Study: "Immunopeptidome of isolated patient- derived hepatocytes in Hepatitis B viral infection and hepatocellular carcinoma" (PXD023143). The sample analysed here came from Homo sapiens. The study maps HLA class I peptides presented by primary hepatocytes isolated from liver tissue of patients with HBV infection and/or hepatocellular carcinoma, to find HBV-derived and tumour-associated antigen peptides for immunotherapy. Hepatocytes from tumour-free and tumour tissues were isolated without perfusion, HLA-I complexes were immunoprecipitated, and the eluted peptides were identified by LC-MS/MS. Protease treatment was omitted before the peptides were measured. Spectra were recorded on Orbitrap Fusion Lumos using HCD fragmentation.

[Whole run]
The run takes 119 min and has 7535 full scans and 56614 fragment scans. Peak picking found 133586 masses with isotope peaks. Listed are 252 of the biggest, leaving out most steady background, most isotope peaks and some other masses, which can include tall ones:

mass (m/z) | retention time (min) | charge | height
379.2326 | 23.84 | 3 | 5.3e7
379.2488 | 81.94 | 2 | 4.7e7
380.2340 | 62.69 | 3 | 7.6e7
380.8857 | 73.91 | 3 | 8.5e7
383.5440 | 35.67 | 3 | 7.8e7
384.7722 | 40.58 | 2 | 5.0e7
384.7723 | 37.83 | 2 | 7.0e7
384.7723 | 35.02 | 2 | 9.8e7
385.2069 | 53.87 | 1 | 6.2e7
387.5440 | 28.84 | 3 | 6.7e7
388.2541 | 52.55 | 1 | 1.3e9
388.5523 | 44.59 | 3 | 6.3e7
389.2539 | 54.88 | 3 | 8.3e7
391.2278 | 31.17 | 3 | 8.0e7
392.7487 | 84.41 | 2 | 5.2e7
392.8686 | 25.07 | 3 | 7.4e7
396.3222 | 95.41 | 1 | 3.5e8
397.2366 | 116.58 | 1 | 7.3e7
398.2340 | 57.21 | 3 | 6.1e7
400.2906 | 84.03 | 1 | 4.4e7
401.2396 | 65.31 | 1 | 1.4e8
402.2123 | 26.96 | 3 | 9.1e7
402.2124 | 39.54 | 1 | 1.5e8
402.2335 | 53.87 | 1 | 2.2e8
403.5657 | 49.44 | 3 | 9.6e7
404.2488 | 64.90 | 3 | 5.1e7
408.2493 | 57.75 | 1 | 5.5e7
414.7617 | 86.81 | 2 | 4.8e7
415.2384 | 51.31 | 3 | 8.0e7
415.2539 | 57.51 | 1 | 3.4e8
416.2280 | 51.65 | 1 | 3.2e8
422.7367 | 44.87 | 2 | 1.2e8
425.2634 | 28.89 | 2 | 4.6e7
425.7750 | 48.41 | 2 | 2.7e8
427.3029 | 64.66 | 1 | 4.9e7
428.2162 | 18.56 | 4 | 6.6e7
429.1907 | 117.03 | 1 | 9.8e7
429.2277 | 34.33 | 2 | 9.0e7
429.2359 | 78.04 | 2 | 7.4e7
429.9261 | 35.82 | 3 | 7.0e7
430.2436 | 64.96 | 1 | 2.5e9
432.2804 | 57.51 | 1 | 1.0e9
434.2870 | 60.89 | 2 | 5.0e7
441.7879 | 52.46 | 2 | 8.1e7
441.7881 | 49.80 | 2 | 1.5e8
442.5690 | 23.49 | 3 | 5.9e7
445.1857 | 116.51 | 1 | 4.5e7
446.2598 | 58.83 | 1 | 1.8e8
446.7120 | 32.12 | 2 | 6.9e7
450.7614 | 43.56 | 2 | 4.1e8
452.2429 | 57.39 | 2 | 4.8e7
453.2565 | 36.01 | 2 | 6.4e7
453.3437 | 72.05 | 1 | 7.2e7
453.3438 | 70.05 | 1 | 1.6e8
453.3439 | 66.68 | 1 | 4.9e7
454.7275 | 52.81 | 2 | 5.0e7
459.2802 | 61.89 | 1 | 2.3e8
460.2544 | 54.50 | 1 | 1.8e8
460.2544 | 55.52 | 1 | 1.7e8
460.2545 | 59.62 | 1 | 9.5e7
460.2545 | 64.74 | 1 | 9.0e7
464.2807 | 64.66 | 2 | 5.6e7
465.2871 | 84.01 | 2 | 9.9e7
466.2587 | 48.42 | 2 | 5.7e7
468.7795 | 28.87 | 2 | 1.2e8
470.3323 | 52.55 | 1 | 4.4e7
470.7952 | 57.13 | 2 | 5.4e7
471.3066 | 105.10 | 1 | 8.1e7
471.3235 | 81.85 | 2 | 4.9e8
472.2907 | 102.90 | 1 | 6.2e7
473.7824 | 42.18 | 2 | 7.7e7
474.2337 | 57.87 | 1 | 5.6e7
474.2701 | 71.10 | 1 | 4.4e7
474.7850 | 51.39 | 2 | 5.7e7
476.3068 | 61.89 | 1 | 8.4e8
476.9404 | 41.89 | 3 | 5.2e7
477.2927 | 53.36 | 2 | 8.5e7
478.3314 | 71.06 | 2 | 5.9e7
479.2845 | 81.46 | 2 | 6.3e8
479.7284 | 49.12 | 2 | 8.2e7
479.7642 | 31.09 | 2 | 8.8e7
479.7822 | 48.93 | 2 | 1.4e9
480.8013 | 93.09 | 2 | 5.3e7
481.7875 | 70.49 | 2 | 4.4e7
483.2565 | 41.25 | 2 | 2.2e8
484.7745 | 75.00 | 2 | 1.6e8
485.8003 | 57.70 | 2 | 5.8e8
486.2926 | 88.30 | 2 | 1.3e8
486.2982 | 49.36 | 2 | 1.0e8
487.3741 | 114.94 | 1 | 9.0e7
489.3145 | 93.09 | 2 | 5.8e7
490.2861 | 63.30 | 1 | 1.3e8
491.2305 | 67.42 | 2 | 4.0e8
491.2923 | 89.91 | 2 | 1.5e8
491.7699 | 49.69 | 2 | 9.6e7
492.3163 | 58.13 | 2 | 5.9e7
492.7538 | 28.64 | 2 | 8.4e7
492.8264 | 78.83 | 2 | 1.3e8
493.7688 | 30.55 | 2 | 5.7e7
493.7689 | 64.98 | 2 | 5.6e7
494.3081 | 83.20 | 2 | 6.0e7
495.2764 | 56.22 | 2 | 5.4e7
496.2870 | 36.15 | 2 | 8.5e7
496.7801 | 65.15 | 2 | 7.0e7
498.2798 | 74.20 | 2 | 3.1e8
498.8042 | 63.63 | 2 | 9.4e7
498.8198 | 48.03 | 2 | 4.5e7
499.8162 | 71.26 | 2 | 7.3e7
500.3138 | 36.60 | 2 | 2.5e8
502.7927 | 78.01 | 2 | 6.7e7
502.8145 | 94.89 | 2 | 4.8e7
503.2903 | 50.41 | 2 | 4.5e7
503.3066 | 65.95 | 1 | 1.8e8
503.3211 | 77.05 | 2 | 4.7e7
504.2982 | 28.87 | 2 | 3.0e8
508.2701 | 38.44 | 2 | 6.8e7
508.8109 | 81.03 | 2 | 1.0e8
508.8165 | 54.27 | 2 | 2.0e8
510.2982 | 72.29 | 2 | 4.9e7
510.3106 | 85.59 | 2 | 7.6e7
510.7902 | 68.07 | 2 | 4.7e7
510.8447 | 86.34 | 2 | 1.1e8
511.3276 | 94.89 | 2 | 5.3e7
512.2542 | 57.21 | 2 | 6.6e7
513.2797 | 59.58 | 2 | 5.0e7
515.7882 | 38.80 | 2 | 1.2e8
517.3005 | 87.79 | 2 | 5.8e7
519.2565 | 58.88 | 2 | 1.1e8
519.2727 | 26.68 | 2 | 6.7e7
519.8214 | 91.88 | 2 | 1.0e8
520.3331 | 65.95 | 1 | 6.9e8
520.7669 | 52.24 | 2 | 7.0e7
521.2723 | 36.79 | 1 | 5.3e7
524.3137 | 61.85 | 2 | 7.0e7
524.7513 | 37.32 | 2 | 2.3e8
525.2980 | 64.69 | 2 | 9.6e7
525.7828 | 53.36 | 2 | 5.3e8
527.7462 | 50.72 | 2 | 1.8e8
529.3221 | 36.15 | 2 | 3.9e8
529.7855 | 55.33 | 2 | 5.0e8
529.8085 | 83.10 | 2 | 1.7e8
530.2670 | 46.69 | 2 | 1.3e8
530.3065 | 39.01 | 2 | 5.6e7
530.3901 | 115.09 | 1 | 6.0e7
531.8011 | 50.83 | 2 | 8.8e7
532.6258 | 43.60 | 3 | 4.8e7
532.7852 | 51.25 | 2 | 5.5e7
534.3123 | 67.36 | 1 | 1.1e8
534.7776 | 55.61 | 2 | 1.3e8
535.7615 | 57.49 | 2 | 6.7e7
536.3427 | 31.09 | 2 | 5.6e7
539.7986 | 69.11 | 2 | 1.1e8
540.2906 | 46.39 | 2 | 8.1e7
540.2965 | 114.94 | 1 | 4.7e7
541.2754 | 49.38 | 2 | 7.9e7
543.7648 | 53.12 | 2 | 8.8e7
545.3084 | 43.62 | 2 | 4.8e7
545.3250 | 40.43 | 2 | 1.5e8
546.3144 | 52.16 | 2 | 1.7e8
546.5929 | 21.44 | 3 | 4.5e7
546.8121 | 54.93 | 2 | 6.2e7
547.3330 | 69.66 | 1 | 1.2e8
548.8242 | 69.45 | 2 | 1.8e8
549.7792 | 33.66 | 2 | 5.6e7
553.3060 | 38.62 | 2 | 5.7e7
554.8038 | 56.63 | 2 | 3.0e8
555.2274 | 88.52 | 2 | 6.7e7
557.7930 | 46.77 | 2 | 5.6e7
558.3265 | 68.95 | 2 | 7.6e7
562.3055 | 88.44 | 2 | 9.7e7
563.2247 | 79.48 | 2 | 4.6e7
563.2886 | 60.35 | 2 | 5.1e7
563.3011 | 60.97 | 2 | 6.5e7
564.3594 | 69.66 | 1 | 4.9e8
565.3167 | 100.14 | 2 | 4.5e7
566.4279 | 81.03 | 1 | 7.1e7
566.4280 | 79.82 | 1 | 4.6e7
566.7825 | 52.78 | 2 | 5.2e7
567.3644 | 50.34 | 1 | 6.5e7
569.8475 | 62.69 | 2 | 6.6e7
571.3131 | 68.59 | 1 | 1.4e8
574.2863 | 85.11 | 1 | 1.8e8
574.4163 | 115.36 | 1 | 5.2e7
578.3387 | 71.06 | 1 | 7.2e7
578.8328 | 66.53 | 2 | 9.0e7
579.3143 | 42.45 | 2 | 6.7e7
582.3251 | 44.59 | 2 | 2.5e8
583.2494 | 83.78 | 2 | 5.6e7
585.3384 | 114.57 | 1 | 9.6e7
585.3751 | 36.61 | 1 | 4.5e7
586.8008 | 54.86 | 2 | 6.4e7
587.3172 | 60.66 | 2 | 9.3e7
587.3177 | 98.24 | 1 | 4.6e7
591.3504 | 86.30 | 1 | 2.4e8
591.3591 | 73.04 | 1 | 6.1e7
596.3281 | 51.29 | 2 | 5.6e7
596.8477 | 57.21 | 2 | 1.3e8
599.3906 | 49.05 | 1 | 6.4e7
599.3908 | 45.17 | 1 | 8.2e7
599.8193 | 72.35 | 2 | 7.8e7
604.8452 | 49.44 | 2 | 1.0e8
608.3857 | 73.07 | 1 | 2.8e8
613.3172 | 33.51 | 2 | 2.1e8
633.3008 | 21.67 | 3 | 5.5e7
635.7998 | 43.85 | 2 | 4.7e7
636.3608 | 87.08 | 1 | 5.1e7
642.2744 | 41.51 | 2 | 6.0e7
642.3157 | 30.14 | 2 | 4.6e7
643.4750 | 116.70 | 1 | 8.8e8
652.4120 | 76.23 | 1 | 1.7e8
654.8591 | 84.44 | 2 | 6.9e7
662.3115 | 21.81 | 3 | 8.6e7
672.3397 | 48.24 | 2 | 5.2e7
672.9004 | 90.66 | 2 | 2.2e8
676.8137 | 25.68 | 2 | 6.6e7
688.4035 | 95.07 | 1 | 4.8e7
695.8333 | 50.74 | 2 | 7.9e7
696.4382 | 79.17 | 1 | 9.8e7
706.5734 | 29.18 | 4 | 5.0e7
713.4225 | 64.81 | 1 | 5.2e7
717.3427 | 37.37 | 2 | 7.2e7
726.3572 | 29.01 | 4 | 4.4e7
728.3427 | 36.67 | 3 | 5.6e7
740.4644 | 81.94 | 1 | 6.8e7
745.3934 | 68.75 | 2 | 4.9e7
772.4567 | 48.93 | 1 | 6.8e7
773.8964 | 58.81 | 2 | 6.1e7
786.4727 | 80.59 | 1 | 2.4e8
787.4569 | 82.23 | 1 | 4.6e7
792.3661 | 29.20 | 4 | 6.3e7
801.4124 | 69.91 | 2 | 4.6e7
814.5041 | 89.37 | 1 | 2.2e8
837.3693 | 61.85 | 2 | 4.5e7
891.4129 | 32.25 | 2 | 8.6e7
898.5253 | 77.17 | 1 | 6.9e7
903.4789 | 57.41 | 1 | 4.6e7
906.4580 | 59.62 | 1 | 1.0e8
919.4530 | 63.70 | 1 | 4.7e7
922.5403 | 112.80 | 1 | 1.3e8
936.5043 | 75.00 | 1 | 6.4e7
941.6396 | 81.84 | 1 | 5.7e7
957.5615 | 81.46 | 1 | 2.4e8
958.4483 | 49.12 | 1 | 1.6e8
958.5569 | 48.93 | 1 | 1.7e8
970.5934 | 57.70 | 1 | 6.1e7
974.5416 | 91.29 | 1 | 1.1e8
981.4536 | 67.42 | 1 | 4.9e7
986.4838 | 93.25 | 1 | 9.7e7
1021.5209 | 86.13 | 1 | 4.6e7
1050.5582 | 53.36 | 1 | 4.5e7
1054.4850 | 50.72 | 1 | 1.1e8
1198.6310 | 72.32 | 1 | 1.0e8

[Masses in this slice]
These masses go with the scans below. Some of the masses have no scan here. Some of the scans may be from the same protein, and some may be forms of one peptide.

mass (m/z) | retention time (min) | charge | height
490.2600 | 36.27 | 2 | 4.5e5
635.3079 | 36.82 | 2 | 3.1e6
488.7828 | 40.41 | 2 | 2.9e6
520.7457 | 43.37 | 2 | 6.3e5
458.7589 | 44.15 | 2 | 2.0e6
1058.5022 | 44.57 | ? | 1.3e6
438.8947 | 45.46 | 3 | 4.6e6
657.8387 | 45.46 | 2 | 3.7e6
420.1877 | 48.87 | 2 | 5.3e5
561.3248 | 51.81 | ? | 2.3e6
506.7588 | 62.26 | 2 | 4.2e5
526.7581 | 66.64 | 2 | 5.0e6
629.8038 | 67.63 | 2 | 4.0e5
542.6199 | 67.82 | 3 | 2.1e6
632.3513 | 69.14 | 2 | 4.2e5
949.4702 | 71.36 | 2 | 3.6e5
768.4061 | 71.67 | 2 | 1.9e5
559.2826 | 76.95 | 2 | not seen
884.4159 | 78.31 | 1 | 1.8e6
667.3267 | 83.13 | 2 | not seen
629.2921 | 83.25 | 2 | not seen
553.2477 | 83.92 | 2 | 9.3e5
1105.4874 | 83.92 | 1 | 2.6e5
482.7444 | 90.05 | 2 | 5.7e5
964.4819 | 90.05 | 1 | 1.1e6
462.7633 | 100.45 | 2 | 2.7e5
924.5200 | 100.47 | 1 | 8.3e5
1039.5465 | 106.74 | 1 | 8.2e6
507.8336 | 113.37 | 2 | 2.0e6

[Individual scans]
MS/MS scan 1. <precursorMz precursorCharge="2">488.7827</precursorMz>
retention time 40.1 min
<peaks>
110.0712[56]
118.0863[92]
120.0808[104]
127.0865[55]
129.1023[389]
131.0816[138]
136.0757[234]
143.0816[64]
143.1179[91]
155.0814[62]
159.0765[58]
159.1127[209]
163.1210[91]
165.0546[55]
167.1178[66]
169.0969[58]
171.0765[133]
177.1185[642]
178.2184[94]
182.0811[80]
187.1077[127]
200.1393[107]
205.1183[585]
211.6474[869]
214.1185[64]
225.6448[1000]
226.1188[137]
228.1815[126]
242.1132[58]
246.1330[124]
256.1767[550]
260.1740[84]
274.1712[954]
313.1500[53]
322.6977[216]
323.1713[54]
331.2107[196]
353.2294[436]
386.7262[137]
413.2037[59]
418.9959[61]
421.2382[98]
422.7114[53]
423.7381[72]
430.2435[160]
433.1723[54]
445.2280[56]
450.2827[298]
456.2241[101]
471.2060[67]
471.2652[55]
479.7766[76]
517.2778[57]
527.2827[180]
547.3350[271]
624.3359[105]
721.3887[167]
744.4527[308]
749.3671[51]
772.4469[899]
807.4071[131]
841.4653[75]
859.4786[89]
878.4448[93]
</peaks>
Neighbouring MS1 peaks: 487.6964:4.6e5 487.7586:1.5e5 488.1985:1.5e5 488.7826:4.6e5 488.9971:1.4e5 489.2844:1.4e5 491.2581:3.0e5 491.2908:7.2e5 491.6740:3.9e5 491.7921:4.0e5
Ion assignments: y1 +V at 118.09 | y2 +S at 205.12 | y5 +PPQ at 527.28 | y6 +P at 624.34 | y7 +P at 721.39 | b2 +RV at 256.18 | b3 +P at 353.23 | b4 +P at 450.28 | b4 2+ at 225.64 | b5 +P at 547.34 | b5 2+ at 274.17 | b6 2+ +P at 322.70 | b7 +Q at 772.45 | b7 2+ at 386.73 | b8 +S at 859.48 | b8 2+ at 430.24 | y2-H2O at 187.11 | y4-NH3 at 413.20 | b8-H2O at 841.47 | b8-H2O 2+ at 421.24 | a2 at 228.18 | a7 at 744.45 | prec-H2O 2+ at 479.78 | internal-PQ at 226.12 | internal-PQS at 313.15 | internal-PPQ at 323.17 | internal-PPPPQ at 517.28
Proposed peptides:
1. RVPPPPQSV [firm, 99%]
From: SHC-transforming protein 1 (SHC1, P29353)

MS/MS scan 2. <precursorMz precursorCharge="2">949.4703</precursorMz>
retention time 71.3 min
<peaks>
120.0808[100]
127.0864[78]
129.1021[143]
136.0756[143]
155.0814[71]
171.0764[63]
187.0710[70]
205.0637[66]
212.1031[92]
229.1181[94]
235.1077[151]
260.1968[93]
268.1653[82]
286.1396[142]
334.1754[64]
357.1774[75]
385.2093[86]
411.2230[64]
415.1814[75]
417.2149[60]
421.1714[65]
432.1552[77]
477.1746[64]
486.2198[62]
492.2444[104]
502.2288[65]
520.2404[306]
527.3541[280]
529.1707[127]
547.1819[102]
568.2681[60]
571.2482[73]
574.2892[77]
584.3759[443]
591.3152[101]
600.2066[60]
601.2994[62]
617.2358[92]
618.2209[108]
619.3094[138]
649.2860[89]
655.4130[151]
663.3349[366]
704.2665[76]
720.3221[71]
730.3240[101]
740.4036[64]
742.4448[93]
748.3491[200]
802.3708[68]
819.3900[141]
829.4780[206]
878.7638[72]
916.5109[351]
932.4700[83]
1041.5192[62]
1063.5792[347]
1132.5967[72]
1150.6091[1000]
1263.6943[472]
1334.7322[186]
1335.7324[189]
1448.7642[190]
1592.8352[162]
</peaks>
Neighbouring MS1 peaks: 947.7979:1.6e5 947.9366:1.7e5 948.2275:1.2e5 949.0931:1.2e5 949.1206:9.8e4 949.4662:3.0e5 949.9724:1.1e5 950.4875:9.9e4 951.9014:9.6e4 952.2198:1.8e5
Ion assignments: y2 +LK at 260.20 | y5 +PGL at 527.35 | y6 +G at 584.38 | y7 +A at 655.41 | y8 +S at 742.44 | y9 +S at 829.48 | y10 +S at 916.51 | y11 +F at 1063.58 | y12 +S at 1150.61 | y13 +L at 1263.69 | y14 +A at 1334.73 | y15 +N at 1448.76 | y17 +GS at 1592.84 | y1-H2O at 129.10 | y12-H2O at 1132.60 | b5-H2O at 432.16 | b6-NH3 at 547.18 | b7-CH4SO at 571.25 | b7-H2O at 617.24 | b7-NH3 at 618.22 | b8-H2O at 730.32 | internal-GP-CO at 127.09 | internal-GP at 155.08 | internal-M(ox)G at 205.06 | internal-GPG at 212.10 | internal-SF at 235.11 | internal-PGL at 268.17 | imm F at 120.08 | y14 isotope at 1335.73
Proposed peptides:
1. GTM(ox)GSNALSFSSSAGPGLLK [firm, 99%]
From: Keratin, type II cytoskeletal 7 (KRT7, P08729) (or a close relative)

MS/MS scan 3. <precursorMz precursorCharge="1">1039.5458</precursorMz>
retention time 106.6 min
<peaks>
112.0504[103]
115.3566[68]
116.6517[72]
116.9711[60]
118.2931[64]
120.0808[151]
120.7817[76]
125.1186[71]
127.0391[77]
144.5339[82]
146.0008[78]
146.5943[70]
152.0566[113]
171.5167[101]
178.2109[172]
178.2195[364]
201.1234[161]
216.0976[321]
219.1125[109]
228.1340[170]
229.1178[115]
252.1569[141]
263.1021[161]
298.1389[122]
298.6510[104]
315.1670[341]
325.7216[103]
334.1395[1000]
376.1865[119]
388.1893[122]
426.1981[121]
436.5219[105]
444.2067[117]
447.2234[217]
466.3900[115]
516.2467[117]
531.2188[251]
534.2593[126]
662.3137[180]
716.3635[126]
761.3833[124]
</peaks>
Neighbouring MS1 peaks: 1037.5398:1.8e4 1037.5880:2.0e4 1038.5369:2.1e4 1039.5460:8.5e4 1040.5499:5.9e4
Ion assignments: b2 +AF at 219.11 | b3 +D at 334.14 | b4 +L at 447.22 | b5 +S at 534.26 | b6 +Q at 662.31 | b7 +V at 761.38 | b5-H2O at 516.25 | internal-SQV at 315.17 | internal-FDL at 376.19 | internal-DLSQ at 444.21 | imm F at 120.08
Proposed peptides:
1. AFDLSQVLF [firm, 99%]
From: Lon protease homolog 2, peroxisomal (LONP2, Q86WA8)

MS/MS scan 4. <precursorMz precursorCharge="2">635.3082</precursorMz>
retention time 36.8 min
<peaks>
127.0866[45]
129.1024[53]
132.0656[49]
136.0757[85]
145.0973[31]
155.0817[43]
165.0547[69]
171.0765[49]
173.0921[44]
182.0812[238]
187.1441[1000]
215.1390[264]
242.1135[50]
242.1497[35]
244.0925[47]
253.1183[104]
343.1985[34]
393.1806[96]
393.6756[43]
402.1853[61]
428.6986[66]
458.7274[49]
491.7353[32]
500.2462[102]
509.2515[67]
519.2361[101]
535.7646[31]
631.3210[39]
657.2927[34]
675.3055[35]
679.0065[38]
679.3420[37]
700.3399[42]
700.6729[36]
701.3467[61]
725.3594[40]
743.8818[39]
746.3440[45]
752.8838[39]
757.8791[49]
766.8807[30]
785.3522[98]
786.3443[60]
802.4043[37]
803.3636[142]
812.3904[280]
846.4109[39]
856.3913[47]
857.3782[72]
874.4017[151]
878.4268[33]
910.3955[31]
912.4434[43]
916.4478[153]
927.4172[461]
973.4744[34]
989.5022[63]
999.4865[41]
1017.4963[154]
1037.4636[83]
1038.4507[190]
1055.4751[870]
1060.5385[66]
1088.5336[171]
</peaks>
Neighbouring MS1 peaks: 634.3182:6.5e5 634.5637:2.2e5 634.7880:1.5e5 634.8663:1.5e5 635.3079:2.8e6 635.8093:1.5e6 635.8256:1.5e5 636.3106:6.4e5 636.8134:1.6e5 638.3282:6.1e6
Ion assignments: y1 +Y at 182.08 | y2 +A at 253.12 | y6 at 725.36 | y7 +S at 812.39 | y8 +D at 927.42 | y9 +Q at 1055.48 | b2 +TL at 215.14 | b3 +Q at 343.20 | b7 at 802.40 | b8 +N at 916.45 | b8 2+ at 458.73 | b9 +T at 1017.50 | b9 2+ at 509.25 | b10 +A at 1088.53 | y8-NH3 at 910.40 | y9-H2O at 1037.46 | y9-NH3 at 1038.45 | y9-H2O 2+ at 519.24 | b9-H2O at 999.49 | b9-H2O 2+ at 500.25 | b10-H2O 2+ at 535.76 | a2 at 187.14 | a9 at 989.50 | a10 at 1060.54 | internal-TA-CO at 145.10 | internal-TA-H2O at 155.08 | internal-TA at 173.09 | internal-LQ at 242.15 | internal-QD at 244.09 | imm Y at 136.08
Proposed peptides:
1. TLQDSRTNTAY [firm, 99%]
From: Pleckstrin homology domain-containing family B member 2 (PLEKHB2, Q96CS7)

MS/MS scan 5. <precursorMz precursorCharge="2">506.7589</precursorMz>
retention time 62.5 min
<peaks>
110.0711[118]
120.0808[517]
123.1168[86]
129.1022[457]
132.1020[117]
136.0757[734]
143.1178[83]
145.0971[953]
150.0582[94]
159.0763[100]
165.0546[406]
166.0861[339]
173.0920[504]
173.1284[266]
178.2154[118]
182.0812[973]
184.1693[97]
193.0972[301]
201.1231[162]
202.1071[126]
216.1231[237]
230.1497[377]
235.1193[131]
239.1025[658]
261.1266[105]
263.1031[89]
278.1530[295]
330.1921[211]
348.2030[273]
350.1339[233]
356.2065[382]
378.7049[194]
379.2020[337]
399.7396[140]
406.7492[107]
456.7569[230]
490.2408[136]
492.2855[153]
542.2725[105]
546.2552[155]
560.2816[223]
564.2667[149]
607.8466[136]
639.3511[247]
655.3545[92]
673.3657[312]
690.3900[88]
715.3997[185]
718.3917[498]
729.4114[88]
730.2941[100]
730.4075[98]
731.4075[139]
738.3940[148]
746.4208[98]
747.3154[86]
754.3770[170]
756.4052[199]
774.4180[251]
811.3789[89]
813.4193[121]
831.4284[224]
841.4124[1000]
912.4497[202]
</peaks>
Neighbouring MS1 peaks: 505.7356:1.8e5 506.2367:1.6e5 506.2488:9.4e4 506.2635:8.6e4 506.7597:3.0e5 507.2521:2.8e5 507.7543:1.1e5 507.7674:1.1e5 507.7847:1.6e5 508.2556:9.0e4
Ion assignments: y1 +Y at 182.08 | y2 +G at 239.10 | b2 +HP at 235.12 | b3 +I at 348.20 | b5 +PD at 560.28 | b6 +L at 673.37 | b7 +T at 774.42 | b8 +G at 831.43 | b3-H2O at 330.19 | b5-H2O at 542.27 | b6-H2O at 655.35 | b7-H2O at 756.41 | b7-H2O 2+ at 378.70 | b8-H2O at 813.42 | a7 at 746.42 | imm H at 110.07 | imm Y at 136.08
Proposed peptides:
1. HPIPDLTGY [firm, 99%]
From: V-type proton ATPase subunit B, brain isoform (ATP6V1B2, P21281)

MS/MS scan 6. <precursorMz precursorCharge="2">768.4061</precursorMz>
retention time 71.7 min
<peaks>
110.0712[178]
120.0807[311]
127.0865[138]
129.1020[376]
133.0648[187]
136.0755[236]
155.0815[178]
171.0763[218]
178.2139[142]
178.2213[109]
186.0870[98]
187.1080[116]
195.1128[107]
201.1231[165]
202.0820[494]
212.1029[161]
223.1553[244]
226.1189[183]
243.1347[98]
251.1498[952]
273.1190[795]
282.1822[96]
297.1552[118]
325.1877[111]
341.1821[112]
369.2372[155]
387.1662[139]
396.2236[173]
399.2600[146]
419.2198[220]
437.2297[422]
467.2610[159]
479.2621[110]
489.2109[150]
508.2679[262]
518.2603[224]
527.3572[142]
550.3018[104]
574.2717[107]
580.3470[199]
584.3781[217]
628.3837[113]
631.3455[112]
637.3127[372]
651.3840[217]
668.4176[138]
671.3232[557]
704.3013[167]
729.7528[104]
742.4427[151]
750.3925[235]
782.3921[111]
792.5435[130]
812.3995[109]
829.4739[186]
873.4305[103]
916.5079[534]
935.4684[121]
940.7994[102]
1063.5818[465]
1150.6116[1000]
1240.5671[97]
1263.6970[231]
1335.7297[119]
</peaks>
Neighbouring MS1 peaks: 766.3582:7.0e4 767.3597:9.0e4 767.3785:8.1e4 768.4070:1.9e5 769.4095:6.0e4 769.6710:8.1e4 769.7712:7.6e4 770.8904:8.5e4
Relative to scan 2, this peptide measures about 362.13 Da lighter. Recurring here: scan 2's y5, y6, y8, y9, y10, y11, y12 and y13.
Ion assignments: y5 at 527.36 | y6 +G at 584.38 | y8 +SA at 742.44 | y9 +S at 829.47 | y10 +S at 916.51 | y11 +F at 1063.58 | y12 +S at 1150.61 | y13 +L at 1263.70 | b2 +SN at 202.08 | b3 +A at 273.12 | y1-H2O at 129.10 | internal-GPG at 212.10 | internal-AGP at 226.12 | internal-GPGL at 325.19 | imm F at 120.08
Proposed peptides:
1. SNALSFSSSAGPGLLK [firm, 99%]
From: Keratin, type II cytoskeletal 7 (KRT7, P08729) (or a close relative)

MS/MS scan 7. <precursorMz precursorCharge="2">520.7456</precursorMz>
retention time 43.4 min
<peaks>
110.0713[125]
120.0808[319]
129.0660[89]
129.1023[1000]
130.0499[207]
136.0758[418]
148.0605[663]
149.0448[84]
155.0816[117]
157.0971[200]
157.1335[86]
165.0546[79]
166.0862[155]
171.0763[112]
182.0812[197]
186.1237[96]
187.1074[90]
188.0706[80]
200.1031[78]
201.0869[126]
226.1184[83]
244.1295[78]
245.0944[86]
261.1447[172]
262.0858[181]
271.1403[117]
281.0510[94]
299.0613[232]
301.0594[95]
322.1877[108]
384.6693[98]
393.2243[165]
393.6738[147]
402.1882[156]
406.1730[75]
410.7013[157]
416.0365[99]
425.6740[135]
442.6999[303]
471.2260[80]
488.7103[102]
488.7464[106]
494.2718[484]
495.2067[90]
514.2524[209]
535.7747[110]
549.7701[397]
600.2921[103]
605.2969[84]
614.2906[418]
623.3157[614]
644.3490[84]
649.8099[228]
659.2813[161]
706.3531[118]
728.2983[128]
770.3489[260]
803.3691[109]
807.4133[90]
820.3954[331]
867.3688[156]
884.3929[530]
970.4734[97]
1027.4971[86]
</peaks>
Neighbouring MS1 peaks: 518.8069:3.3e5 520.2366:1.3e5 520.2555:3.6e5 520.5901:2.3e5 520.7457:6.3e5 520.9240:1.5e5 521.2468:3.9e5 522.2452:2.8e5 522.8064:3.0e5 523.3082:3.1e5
Ion assignments: y1 +F at 166.09 | y2 +R at 322.19 | y3 +A at 393.22 | y4 +T at 494.27 | y5 +E at 623.32 | y6 +M(ox) at 770.35 | y7 +N at 884.39 | y7 2+ at 442.70 | b2 +GV at 157.10 | b3 +N at 271.14 | y6-CH4SO at 706.35 | y7-CH4SO at 820.40 | y7-NH3 at 867.37 | y7-CH4SO 2+ at 410.70 | a2 at 129.10 | prec-CH4SO 2+ at 488.75 | imm F at 120.08
Proposed peptides:
1. GVNM(ox)ETARF [firm, 99%]
From: V-type proton ATPase subunit B, brain isoform (ATP6V1B2, P21281) (or a close relative)

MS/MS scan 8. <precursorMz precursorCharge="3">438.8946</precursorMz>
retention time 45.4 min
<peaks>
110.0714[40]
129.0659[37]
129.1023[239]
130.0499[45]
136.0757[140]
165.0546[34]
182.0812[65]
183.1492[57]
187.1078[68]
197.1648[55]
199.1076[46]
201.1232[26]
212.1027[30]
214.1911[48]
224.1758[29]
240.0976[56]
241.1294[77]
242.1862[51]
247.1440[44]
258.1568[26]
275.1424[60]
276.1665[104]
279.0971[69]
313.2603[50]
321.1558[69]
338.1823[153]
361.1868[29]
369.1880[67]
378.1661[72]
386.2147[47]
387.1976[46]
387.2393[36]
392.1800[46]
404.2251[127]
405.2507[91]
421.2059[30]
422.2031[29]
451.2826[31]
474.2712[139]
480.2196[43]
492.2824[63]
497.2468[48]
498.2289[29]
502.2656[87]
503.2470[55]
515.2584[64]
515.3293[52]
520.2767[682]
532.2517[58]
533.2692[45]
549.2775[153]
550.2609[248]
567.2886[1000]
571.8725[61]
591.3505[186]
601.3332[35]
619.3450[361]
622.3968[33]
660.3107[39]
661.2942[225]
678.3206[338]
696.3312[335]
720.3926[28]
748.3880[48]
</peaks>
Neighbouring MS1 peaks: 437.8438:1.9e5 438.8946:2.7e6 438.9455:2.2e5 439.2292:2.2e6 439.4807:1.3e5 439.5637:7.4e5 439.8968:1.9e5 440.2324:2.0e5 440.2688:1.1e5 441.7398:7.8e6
Ion assignments: y1 +Y at 182.08 | y2 +R at 338.18 | y4 +QT at 567.29 | y5 +E at 696.33 | b2 +KI at 242.19 | b3 +Y at 405.25 | b4 +D at 520.28 | b5 +V at 619.35 | b6 +E at 748.39 | y2-NH3 at 321.16 | y3-NH3 at 422.20 | y4-H2O at 549.28 | y4-NH3 at 550.26 | y4-H2O 2+ at 275.14 | y5-H2O at 678.32 | b2-H2O at 224.18 | b3-H2O at 387.24 | b4-H2O at 502.27 | b4-NH3 at 503.25 | b5-H2O at 601.33 | a2 at 214.19 | a4 at 492.28 | a5 at 591.35 | a6 at 720.39 | internal-TR at 258.16 | internal-YD at 279.10 | internal-YDV at 378.17 | internal-QTR at 386.21 | internal-IYD at 392.18 | internal-EQTR at 515.26 | imm Y at 136.08
Proposed peptides:
1. KIYDVEQTRY [firm, 99%]
From: Ras GTPase-activating-like protein IQGAP2 (IQGAP2, Q13576)

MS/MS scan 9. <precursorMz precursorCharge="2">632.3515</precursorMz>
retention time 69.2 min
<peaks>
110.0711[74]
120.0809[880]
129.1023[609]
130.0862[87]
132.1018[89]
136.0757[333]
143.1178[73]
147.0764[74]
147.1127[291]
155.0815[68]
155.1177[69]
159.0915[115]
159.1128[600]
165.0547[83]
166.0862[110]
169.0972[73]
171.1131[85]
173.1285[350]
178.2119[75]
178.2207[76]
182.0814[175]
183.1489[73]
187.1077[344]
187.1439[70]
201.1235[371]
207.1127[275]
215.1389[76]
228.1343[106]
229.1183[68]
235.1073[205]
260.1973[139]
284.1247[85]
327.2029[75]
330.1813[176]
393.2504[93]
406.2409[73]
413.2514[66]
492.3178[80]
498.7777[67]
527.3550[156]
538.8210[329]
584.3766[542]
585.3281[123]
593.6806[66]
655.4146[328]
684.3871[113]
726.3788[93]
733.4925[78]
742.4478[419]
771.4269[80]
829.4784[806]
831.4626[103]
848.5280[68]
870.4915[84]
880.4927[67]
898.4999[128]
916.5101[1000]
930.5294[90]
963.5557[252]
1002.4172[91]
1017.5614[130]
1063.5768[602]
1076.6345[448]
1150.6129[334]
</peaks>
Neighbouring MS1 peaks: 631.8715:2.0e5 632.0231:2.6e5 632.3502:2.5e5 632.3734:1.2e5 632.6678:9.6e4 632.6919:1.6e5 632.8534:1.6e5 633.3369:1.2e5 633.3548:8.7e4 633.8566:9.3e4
Relative to scan 6, this peptide measures about 272.11 Da lighter. Recurring here: that scan's y5, y6, y8, y9, y10, y11 and y12.
Ion assignments: y1 +K at 147.11 | y2 +L at 260.20 | y5 +PGL at 527.36 | y6 +G at 584.38 | y7 +A at 655.41 | y8 +S at 742.45 | y9 +S at 829.48 | y10 +S at 916.51 | y11 +F at 1063.58 | y12 +S at 1150.61 | b2 +LS at 201.12 | y1-H2O at 129.10 | y1-NH3 at 130.09 | y9-H2O 2+ at 406.24 | y10-H2O at 898.50 | b3-H2O at 330.18 | a2 at 173.13 | internal-GL-CO at 143.12 | internal-GP at 155.08 | internal-GL at 171.11 | internal-SF-CO at 207.11 | internal-SF at 235.11 | imm F at 120.08
Proposed peptides:
1. LSFSSSAGPGLLK [firm, 99%]
From: Keratin, type II cytoskeletal 7 (KRT7, P08729) (or a close relative)

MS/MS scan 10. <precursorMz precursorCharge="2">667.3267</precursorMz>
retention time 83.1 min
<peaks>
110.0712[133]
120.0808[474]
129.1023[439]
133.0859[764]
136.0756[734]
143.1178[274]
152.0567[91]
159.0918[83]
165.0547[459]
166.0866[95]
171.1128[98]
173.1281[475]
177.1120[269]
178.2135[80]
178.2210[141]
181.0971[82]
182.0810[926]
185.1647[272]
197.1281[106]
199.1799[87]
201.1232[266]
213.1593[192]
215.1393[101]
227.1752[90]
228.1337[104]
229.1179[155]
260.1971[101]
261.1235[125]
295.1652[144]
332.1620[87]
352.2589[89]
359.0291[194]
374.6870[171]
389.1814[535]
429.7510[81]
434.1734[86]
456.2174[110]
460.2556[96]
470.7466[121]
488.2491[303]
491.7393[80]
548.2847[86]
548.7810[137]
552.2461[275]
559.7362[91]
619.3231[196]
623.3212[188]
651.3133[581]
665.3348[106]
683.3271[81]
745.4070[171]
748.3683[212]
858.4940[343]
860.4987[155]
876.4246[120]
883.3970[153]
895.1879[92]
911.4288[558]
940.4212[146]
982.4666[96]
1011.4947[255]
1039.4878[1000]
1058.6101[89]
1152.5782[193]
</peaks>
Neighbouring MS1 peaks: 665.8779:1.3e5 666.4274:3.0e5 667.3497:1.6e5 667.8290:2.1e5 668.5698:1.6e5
Ion assignments: y1 +Y at 182.08 | y2 +L at 295.17 | b2 +VP at 197.13 | b4 +YQ at 488.25 | b5 +Y at 651.31 | b6 +P at 748.37 | b7 +Y at 911.43 | b8 +A at 982.47 | b9 +G at 1039.49 | b10 +L at 1152.58 | a4 at 460.26 | a5 at 623.32 | a9 at 1011.49 | internal-PYA at 332.16 | internal-PYQ at 389.18 | internal-PYQY at 552.25 | imm Y at 136.08
Proposed peptides:
1. VPYQYPYAGLY [good, 95%]
From: Pleckstrin homology domain-containing family B member 2 (PLEKHB2, Q96CS7)

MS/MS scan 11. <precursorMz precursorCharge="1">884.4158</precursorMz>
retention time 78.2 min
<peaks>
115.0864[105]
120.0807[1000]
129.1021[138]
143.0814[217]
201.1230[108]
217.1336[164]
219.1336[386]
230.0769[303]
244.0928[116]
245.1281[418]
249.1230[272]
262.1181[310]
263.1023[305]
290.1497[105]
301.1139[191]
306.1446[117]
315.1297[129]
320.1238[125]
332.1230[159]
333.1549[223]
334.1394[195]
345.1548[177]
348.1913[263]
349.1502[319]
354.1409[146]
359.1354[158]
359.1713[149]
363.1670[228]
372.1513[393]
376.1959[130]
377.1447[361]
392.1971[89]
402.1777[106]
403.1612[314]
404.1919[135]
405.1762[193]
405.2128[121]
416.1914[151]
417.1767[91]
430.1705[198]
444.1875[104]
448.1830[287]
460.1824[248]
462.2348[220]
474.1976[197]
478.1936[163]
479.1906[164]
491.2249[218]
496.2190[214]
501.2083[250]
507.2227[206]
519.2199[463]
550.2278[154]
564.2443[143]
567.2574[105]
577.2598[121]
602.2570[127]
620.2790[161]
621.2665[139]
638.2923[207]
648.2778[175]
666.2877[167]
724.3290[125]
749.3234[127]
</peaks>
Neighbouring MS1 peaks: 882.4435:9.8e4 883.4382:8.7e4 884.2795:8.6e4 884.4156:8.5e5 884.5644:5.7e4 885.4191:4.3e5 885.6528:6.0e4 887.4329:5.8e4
Ion assignments: y2 +TV at 219.13 | b2 +AA at 143.08 | b3 +F at 290.15 | b4 +D at 405.18 | b6 +GG at 519.22 | b7 +F at 666.29 | y2-H2O at 201.12 | y3-H2O at 348.19 | y4-H2O at 405.21 | y5-H2O at 462.23 | y6-H2O at 577.26 | y7-H2O at 724.33 | b5-H2O at 444.19 | b6-H2O at 501.21 | b7-H2O at 648.28 | b8-H2O at 749.32 | a2 at 115.09 | a6 at 491.22 | a7 at 638.29 | internal-DGG at 230.08 | internal-GGF at 262.12 | internal-GFT at 306.14 | internal-FDG at 320.12 | internal-AFD at 334.14 | internal-GGFT at 363.17 | internal-FDGG at 377.14 | imm F at 120.08
Proposed peptides:
1. AAFDGGFTV [firm, 99%]
From: Lon protease homolog 2, peroxisomal (LONP2, Q86WA8)

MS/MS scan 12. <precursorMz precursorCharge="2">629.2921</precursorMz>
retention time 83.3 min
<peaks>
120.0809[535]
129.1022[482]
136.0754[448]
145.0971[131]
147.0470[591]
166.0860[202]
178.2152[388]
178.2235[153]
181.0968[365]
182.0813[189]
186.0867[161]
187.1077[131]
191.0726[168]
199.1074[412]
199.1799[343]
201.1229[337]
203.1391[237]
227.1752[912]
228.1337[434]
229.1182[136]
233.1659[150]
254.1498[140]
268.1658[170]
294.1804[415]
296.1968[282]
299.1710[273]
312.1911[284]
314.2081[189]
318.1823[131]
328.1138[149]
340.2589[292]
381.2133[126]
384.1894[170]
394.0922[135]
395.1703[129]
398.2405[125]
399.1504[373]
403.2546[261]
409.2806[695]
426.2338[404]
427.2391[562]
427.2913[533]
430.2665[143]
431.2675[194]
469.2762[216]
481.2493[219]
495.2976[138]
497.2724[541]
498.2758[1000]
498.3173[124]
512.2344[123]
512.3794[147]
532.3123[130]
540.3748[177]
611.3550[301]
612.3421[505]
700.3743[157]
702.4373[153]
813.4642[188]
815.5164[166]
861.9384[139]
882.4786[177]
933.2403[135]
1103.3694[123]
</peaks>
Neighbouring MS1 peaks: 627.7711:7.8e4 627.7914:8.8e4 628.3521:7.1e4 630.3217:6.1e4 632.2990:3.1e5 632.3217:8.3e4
Ion assignments: -
Proposed peptides: unassigned

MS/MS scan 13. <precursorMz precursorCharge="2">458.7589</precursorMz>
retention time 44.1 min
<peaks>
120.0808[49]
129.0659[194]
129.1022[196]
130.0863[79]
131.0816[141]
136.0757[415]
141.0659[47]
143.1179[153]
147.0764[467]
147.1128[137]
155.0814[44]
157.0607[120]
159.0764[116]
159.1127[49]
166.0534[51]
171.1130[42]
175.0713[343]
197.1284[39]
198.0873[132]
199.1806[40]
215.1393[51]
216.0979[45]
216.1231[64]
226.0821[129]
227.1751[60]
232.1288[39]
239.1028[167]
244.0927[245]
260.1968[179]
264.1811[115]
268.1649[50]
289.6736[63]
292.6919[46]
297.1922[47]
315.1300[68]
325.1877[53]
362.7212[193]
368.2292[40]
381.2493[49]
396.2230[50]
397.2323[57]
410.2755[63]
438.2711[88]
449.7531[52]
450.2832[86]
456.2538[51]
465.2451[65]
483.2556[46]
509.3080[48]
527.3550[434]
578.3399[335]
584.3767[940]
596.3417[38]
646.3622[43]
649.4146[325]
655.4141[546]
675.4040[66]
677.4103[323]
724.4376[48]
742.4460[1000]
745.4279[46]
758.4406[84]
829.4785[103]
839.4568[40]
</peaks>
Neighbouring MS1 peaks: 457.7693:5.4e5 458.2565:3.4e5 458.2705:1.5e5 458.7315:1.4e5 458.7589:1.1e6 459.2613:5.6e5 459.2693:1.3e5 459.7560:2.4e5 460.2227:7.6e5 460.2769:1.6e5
Compared with scan 9, the neutral mass is about 347.19 Da lighter. The peaks in common include that scan's y1, y2, y5, y6, y7, y8 and y9.
Ion assignments: y1 +K at 147.11 | y2 +L at 260.20 | y5 +PGL at 527.36 | y5 2+ at 264.18 | y6 +G at 584.38 | y6 2+ at 292.69 | y7 +A at 655.41 | y8 +S at 742.45 | y9 +S at 829.48 | b2 +SS at 175.07 | y1-H2O at 129.10 | y1-NH3 at 130.09 | y8-H2O at 724.44 | y8-H2O 2+ at 362.72 | b2-H2O at 157.06 | b3-H2O at 244.09 | b4-H2O at 315.13 | a2 at 147.08 | prec-H2O 2+ at 449.75 | internal-AG at 129.07 | internal-SA-CO at 131.08 | internal-SA-H2O at 141.07 | internal-GL-CO at 143.12 | internal-GP at 155.08 | internal-SA at 159.08 | internal-GL at 171.11 | internal-SAG-H2O at 198.09 | internal-LL-CO at 199.18 | internal-SAG at 216.10 | internal-LL at 227.18 | internal-PGL at 268.16 | internal-GPGL at 325.19 | internal-PGLL at 381.25
Proposed peptides:
1. SSSAGPGLLK [firm, 99%]
From: Keratin, type II cytoskeletal 7 (KRT7, P08729) (or a close relative)

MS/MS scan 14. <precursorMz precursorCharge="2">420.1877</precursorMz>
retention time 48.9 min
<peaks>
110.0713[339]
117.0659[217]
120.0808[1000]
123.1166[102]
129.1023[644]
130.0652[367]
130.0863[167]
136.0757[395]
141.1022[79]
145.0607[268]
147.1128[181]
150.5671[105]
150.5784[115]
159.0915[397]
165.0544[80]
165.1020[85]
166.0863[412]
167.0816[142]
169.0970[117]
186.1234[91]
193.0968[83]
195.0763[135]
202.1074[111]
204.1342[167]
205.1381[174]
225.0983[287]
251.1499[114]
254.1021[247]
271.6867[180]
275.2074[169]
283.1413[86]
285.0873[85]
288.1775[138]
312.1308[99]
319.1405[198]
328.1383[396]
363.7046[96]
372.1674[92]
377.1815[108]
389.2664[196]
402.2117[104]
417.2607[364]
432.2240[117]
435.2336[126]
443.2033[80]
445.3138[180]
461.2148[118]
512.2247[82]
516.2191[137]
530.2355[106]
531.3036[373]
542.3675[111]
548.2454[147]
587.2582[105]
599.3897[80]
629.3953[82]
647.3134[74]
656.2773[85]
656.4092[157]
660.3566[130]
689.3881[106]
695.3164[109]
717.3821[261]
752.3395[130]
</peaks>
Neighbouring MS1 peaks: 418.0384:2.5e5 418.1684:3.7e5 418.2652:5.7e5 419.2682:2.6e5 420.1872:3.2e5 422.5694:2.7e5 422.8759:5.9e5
Ion assignments: y1 +F at 166.09 | y4 +HSA at 461.21 | y5 +S at 548.25 | y6 +F at 695.32 | y7 +G at 752.34 | b2 +SG at 145.06 | b5 +FSH at 516.22 | y4-H2O at 443.20 | y5-H2O at 530.24 | b7-H2O at 656.28 | a2 at 117.07 | internal-SHS at 312.13 | internal-FSH at 372.17 | imm H at 110.07 | imm F at 120.08
Proposed peptides:
1. SGFSHSAF [firm, 98%]
From: F-box-like/WD repeat-containing protein TBL1Y (TBL1Y, Q9BQ87) (or a close relative)

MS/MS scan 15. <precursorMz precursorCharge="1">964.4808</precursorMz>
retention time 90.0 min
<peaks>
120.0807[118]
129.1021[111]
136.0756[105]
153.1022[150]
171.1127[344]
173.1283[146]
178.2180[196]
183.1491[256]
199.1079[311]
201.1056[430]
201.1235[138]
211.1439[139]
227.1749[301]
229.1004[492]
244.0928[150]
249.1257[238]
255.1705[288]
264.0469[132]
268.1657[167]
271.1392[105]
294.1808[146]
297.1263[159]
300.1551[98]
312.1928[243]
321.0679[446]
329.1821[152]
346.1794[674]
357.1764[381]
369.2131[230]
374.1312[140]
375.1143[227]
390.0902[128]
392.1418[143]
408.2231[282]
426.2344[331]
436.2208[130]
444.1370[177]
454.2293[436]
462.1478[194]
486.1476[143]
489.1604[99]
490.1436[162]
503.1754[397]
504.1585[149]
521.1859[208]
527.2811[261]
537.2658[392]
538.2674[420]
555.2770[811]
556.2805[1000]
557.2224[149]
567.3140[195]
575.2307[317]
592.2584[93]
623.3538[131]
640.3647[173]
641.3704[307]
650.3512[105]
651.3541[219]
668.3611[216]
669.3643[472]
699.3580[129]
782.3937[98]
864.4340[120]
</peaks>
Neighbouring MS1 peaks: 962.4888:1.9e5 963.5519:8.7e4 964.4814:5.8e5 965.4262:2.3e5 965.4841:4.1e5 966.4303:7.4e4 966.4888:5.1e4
Ion assignments: y2 +MF at 297.13 | b2 +TP at 199.11 | b3 +L at 312.19 | b4 +G at 369.21 | b5 +G at 426.23 | b6 +E at 555.28 | b7 +I at 668.36 | b5-H2O at 408.22 | b6-H2O at 537.27 | b7-H2O at 650.35 | a2 at 171.11 | a6 at 527.28 | a7 at 640.36 | internal-GGE at 244.09 | internal-PLG at 268.17 | internal-GEI at 300.16 | internal-LGGE at 357.18 | internal-PLGGE at 454.23 | internal-PLGGEI at 567.31 | imm F at 120.08
Proposed peptides:
1. TPLGGEIMF [firm, 99%]
From: Lon protease homolog 2, peroxisomal (LONP2, Q86WA8)

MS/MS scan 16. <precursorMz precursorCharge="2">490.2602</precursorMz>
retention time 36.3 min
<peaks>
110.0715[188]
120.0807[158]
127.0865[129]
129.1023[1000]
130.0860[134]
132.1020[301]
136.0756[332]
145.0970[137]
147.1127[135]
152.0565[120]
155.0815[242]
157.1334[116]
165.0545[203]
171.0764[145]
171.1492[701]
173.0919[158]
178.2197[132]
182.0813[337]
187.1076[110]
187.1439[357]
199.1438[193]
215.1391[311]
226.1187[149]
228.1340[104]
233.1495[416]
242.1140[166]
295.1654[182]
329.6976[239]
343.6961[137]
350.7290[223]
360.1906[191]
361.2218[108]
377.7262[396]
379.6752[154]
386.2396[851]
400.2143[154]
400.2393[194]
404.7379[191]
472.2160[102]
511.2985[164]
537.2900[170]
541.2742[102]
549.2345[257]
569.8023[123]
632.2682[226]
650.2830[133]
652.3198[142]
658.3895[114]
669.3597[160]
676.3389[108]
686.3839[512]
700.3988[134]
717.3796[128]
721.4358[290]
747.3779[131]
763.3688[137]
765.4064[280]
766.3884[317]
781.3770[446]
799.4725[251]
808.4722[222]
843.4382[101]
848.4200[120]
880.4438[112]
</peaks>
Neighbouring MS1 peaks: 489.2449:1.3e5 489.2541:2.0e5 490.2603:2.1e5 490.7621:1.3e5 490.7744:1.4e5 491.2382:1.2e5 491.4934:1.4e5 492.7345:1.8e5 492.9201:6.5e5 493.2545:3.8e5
Ion assignments: y1 +L at 132.10 | y2 +T at 233.15 | y7 at 781.38 | y8 +V at 880.44 | b2 +VV at 199.14 | b6 at 676.34 | b7 +A at 747.38 | b8 +T at 848.42 | y2-H2O at 215.14 | y7-CH4SO at 717.38 | y7-H2O at 763.37 | a2 at 171.15
Proposed peptides:
1. VVKSM(ox)DATL [good, 85%]
From: Charged multivesicular body protein 1b (CHMP1B, Q7LBR1)

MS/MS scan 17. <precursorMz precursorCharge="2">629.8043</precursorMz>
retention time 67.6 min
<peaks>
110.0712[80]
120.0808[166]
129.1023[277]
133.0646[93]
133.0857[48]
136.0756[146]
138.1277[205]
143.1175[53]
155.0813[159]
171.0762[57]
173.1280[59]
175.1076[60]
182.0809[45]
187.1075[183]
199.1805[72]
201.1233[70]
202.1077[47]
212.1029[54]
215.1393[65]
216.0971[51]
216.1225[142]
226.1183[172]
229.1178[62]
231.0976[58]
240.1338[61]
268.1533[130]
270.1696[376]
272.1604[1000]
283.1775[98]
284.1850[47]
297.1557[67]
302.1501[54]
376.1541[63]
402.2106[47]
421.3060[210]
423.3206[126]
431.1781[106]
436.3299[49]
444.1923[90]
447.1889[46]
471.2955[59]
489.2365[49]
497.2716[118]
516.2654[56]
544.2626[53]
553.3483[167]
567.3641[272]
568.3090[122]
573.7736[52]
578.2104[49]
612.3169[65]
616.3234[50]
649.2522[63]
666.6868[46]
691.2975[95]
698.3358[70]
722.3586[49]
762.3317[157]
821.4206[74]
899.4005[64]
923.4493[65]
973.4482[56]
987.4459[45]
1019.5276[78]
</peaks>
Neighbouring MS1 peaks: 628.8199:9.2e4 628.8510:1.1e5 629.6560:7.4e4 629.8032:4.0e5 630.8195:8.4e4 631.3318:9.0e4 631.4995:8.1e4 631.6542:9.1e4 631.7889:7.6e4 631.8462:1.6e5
Ion assignments: y2 +GV at 175.11 | y3 +P at 272.16 | y5 +PQ at 497.27 | y6 +A at 568.31 | b4 at 431.18 | b5 +L at 544.26 | b6 +M(ox) at 691.30 | b7 +A at 762.33 | b9 +PQ at 987.45 | b7-CH4SO at 698.34 | b9-CH4SO at 923.45 | a5 at 516.27 | internal-APQ at 297.16 | internal-DLM(ox) at 376.15 | internal-M(ox)APQ at 444.19 | internal-DLM(ox)A at 447.19 | internal-IDLM(ox) at 489.24
Proposed peptides:
1. SDIDLM(ox)APQPGV [firm, 99%]
From: Mitochondrial import receptor subunit TOM6 homolog (TOMM6, Q96B49)

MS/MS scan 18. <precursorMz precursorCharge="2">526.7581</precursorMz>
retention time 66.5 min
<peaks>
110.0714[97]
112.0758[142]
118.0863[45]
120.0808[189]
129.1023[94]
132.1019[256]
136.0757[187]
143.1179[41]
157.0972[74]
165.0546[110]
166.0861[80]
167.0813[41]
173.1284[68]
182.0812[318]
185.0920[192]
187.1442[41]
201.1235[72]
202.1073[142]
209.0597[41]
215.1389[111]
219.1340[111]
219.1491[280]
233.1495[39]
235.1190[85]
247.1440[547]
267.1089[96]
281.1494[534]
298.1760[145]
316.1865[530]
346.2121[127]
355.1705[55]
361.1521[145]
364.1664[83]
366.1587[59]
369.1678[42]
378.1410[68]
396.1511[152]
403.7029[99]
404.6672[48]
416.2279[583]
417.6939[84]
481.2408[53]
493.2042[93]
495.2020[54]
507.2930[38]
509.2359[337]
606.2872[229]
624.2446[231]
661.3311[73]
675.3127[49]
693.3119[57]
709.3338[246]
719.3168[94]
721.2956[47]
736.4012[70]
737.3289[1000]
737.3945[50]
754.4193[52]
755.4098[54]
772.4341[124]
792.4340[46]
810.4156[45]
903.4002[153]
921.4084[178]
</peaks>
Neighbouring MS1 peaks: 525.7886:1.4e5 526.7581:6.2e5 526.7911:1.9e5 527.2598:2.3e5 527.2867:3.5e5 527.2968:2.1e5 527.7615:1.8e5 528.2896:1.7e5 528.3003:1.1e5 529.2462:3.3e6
Ion assignments: y1 +L at 132.10 | y2 +S at 219.13 | y3 +P at 316.19 | b3 +MPH at 366.16 | b4 +E at 495.20 | b5 +E at 624.24 | b6 +L at 737.33 | b6 2+ at 369.17 | b7 2+ +P at 417.69 | b8 +S at 921.41 | y2-H2O at 201.12 | y3-H2O at 298.18 | y7-H2O 2+ at 403.70 | b6-H2O at 719.32 | b8-H2O at 903.40 | a6 at 709.33 | internal-HEE-H2O at 378.14 | internal-HEE at 396.15 | internal-PHEE at 493.20 | internal-HEEL at 509.24 | internal-PHEEL at 606.29 | imm H at 110.07
Proposed peptides:
1. MPHEELPSL [firm, 99%]
From: Ras GTPase-activating-like protein IQGAP2 (IQGAP2, Q13576)

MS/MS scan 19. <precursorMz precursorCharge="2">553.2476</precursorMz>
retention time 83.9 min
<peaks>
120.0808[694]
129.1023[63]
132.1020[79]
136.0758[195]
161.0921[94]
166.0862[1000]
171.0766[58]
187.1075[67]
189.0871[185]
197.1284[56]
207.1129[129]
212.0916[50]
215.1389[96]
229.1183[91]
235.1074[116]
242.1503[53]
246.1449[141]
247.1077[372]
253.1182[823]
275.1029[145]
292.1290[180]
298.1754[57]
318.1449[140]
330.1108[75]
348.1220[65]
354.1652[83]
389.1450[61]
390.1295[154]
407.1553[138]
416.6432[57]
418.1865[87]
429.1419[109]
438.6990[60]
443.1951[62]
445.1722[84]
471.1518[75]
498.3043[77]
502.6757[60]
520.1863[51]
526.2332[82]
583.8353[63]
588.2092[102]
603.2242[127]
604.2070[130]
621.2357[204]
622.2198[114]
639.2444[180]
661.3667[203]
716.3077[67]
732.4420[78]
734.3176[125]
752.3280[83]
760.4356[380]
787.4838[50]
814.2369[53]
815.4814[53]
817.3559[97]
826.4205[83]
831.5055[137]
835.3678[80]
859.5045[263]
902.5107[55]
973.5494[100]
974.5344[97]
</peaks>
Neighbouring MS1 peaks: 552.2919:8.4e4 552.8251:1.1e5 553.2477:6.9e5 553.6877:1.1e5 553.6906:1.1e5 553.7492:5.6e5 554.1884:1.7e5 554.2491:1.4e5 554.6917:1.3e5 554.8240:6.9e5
Ion assignments: y1 +F at 166.09 | y2 +S at 253.12 | y3 +T at 354.17 | b2 +QY at 292.13 | b3 +D at 407.16 | b5 +MT at 639.24 | b6 +L at 752.33 | y2-H2O at 235.11 | b2-NH3 at 275.10 | b3-H2O at 389.15 | b3-NH3 at 390.13 | b4-H2O at 520.19 | b5-H2O at 621.24 | b5-NH3 at 622.22 | b6-H2O at 734.32 | b7-H2O at 835.37 | internal-TS-CO at 161.09 | internal-TS-H2O at 171.08 | internal-TS at 189.09 | internal-TL-H2O at 197.13 | internal-TL at 215.14 | internal-DMT-H2O at 330.11 | internal-DMT at 348.12 | imm F at 120.08 | imm Y at 136.08
Proposed peptides:
1. QYDMTLTSF [firm, 99%]
From: Tetratricopeptide repeat protein 8 (TTC8, Q8TAM2)

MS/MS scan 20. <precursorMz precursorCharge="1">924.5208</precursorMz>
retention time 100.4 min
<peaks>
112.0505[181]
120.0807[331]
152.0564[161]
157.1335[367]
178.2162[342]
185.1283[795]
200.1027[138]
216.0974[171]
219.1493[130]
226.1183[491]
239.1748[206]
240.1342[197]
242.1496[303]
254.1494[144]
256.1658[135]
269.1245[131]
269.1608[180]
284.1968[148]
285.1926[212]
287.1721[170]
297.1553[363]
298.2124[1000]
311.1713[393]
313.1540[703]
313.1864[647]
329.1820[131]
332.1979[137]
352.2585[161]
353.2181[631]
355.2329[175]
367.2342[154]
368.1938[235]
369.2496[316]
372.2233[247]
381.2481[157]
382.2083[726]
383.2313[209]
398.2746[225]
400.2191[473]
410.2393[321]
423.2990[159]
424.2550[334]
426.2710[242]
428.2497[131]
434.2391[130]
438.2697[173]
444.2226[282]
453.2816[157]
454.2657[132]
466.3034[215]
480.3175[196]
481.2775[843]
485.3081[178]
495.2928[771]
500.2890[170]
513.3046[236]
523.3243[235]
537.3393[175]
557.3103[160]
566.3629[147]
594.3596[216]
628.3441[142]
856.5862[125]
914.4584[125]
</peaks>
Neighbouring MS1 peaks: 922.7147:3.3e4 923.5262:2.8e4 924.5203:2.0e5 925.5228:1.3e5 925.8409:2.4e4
Ion assignments: y2 +FF at 313.15 | b2 +AL at 185.13 | b3 +I at 298.21 | b4 +A at 369.25 | b5 +G at 426.27 | b6 +S at 513.30 | b6-H2O at 495.29 | b7-H2O at 594.36 | a2 at 157.13 | a5 at 398.27 | a6 at 485.31 | internal-AGS at 216.10 | internal-IAG at 242.15 | internal-IAGS at 329.18 | internal-LIAG at 355.23 | imm F at 120.08
Proposed peptides:
1. ALIAGSVFF [good, 95%]
From: Peptidyl-prolyl cis-trans isomerase B (PPIB, P23284)

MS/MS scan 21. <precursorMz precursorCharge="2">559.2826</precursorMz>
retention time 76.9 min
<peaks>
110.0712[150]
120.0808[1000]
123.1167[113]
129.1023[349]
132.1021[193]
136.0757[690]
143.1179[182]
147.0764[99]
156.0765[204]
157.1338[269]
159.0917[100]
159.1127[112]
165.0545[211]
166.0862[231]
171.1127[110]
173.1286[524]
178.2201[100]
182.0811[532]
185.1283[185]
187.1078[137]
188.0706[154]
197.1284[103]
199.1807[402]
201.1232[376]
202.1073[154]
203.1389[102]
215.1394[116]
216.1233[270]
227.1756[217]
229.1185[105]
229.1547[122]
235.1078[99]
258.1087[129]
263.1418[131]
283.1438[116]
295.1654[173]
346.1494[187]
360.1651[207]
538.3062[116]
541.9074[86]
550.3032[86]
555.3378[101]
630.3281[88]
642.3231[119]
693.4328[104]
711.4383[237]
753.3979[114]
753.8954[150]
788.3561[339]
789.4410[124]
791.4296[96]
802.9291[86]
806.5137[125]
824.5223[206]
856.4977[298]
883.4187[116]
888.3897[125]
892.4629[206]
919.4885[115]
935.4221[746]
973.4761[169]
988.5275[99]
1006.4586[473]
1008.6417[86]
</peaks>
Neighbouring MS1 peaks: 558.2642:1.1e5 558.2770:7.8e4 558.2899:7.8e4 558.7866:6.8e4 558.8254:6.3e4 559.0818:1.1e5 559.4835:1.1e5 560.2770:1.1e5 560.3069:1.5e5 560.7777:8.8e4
Ion assignments: -
Proposed peptides: no confident match

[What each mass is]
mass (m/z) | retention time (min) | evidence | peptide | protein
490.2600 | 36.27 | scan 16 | VVKSM(ox)DATL | CHMP1B
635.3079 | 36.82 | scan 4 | TLQDSRTNTAY | PLEKHB2
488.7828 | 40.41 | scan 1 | RVPPPPQSV | SHC1
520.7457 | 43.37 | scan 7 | GVNM(ox)ETARF | ATP6V1B2 (or a close relative)
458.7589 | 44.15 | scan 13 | SSSAGPGLLK | KRT7 (or a close relative)
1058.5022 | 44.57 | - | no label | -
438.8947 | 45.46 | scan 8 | KIYDVEQTRY | IQGAP2
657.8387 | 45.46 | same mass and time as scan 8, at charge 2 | KIYDVEQTRY | IQGAP2
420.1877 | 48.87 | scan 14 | SGFSHSAF | TBL1Y (or a close relative)
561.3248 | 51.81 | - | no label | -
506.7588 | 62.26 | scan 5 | HPIPDLTGY | ATP6V1B2
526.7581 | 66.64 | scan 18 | MPHEELPSL | IQGAP2
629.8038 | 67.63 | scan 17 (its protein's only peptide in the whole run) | SDIDLM(ox)APQPGV | TOMM6 (rests on one peptide)
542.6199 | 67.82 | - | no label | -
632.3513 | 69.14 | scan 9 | LSFSSSAGPGLLK | KRT7 (or a close relative)
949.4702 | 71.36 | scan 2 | GTM(ox)GSNALSFSSSAGPGLLK | KRT7 (or a close relative)
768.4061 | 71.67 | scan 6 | SNALSFSSSAGPGLLK | KRT7 (or a close relative)
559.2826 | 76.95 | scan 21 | no label | -
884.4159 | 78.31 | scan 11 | AAFDGGFTV | LONP2
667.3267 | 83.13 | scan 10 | VPYQYPYAGLY | PLEKHB2
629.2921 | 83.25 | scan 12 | no label | -
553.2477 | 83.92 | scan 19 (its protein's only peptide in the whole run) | QYDMTLTSF | TTC8 (rests on one peptide)
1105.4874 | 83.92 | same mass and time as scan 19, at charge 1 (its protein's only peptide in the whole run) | QYDMTLTSF | TTC8 (rests on one peptide)
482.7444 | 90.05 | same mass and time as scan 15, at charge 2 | TPLGGEIMF | LONP2
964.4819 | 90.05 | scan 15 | TPLGGEIMF | LONP2
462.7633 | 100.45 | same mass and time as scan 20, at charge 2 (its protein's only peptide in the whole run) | ALIAGSVFF | PPIB (rests on one peptide)
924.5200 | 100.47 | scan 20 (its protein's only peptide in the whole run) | ALIAGSVFF | PPIB (rests on one peptide)
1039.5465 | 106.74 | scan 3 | AFDLSQVLF | LONP2
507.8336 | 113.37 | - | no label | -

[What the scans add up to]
- Scans 2, 6, 9 and 13: 4 peptides of Keratin, type II cytoskeletal 7 (KRT7, P08729). These scans cover residues 434-453 of its 469 residues.
- Scans 3, 11 and 15: 3 peptides of Lon protease homolog 2, peroxisomal (LONP2, Q86WA8). These scans cover residues 479-487, 663-671 and 833-841 of its 852 residues.
- Scans 4 and 10: 2 peptides of Pleckstrin homology domain-containing family B member 2 (PLEKHB2, Q96CS7). These scans cover residues 103-113 and 170-180 of its 222 residues.
- Scans 5 and 7: 2 peptides of V-type proton ATPase subunit B, brain isoform (ATP6V1B2, P21281). These scans cover residues 235-243 and 363-371 of its 511 residues. 1 of the peptides could also come from a close relative.
- Scans 8 and 18: 2 peptides of Ras GTPase-activating-like protein IQGAP2 (IQGAP2, Q13576). These scans cover residues 1-9 and 91-100 of its 1575 residues.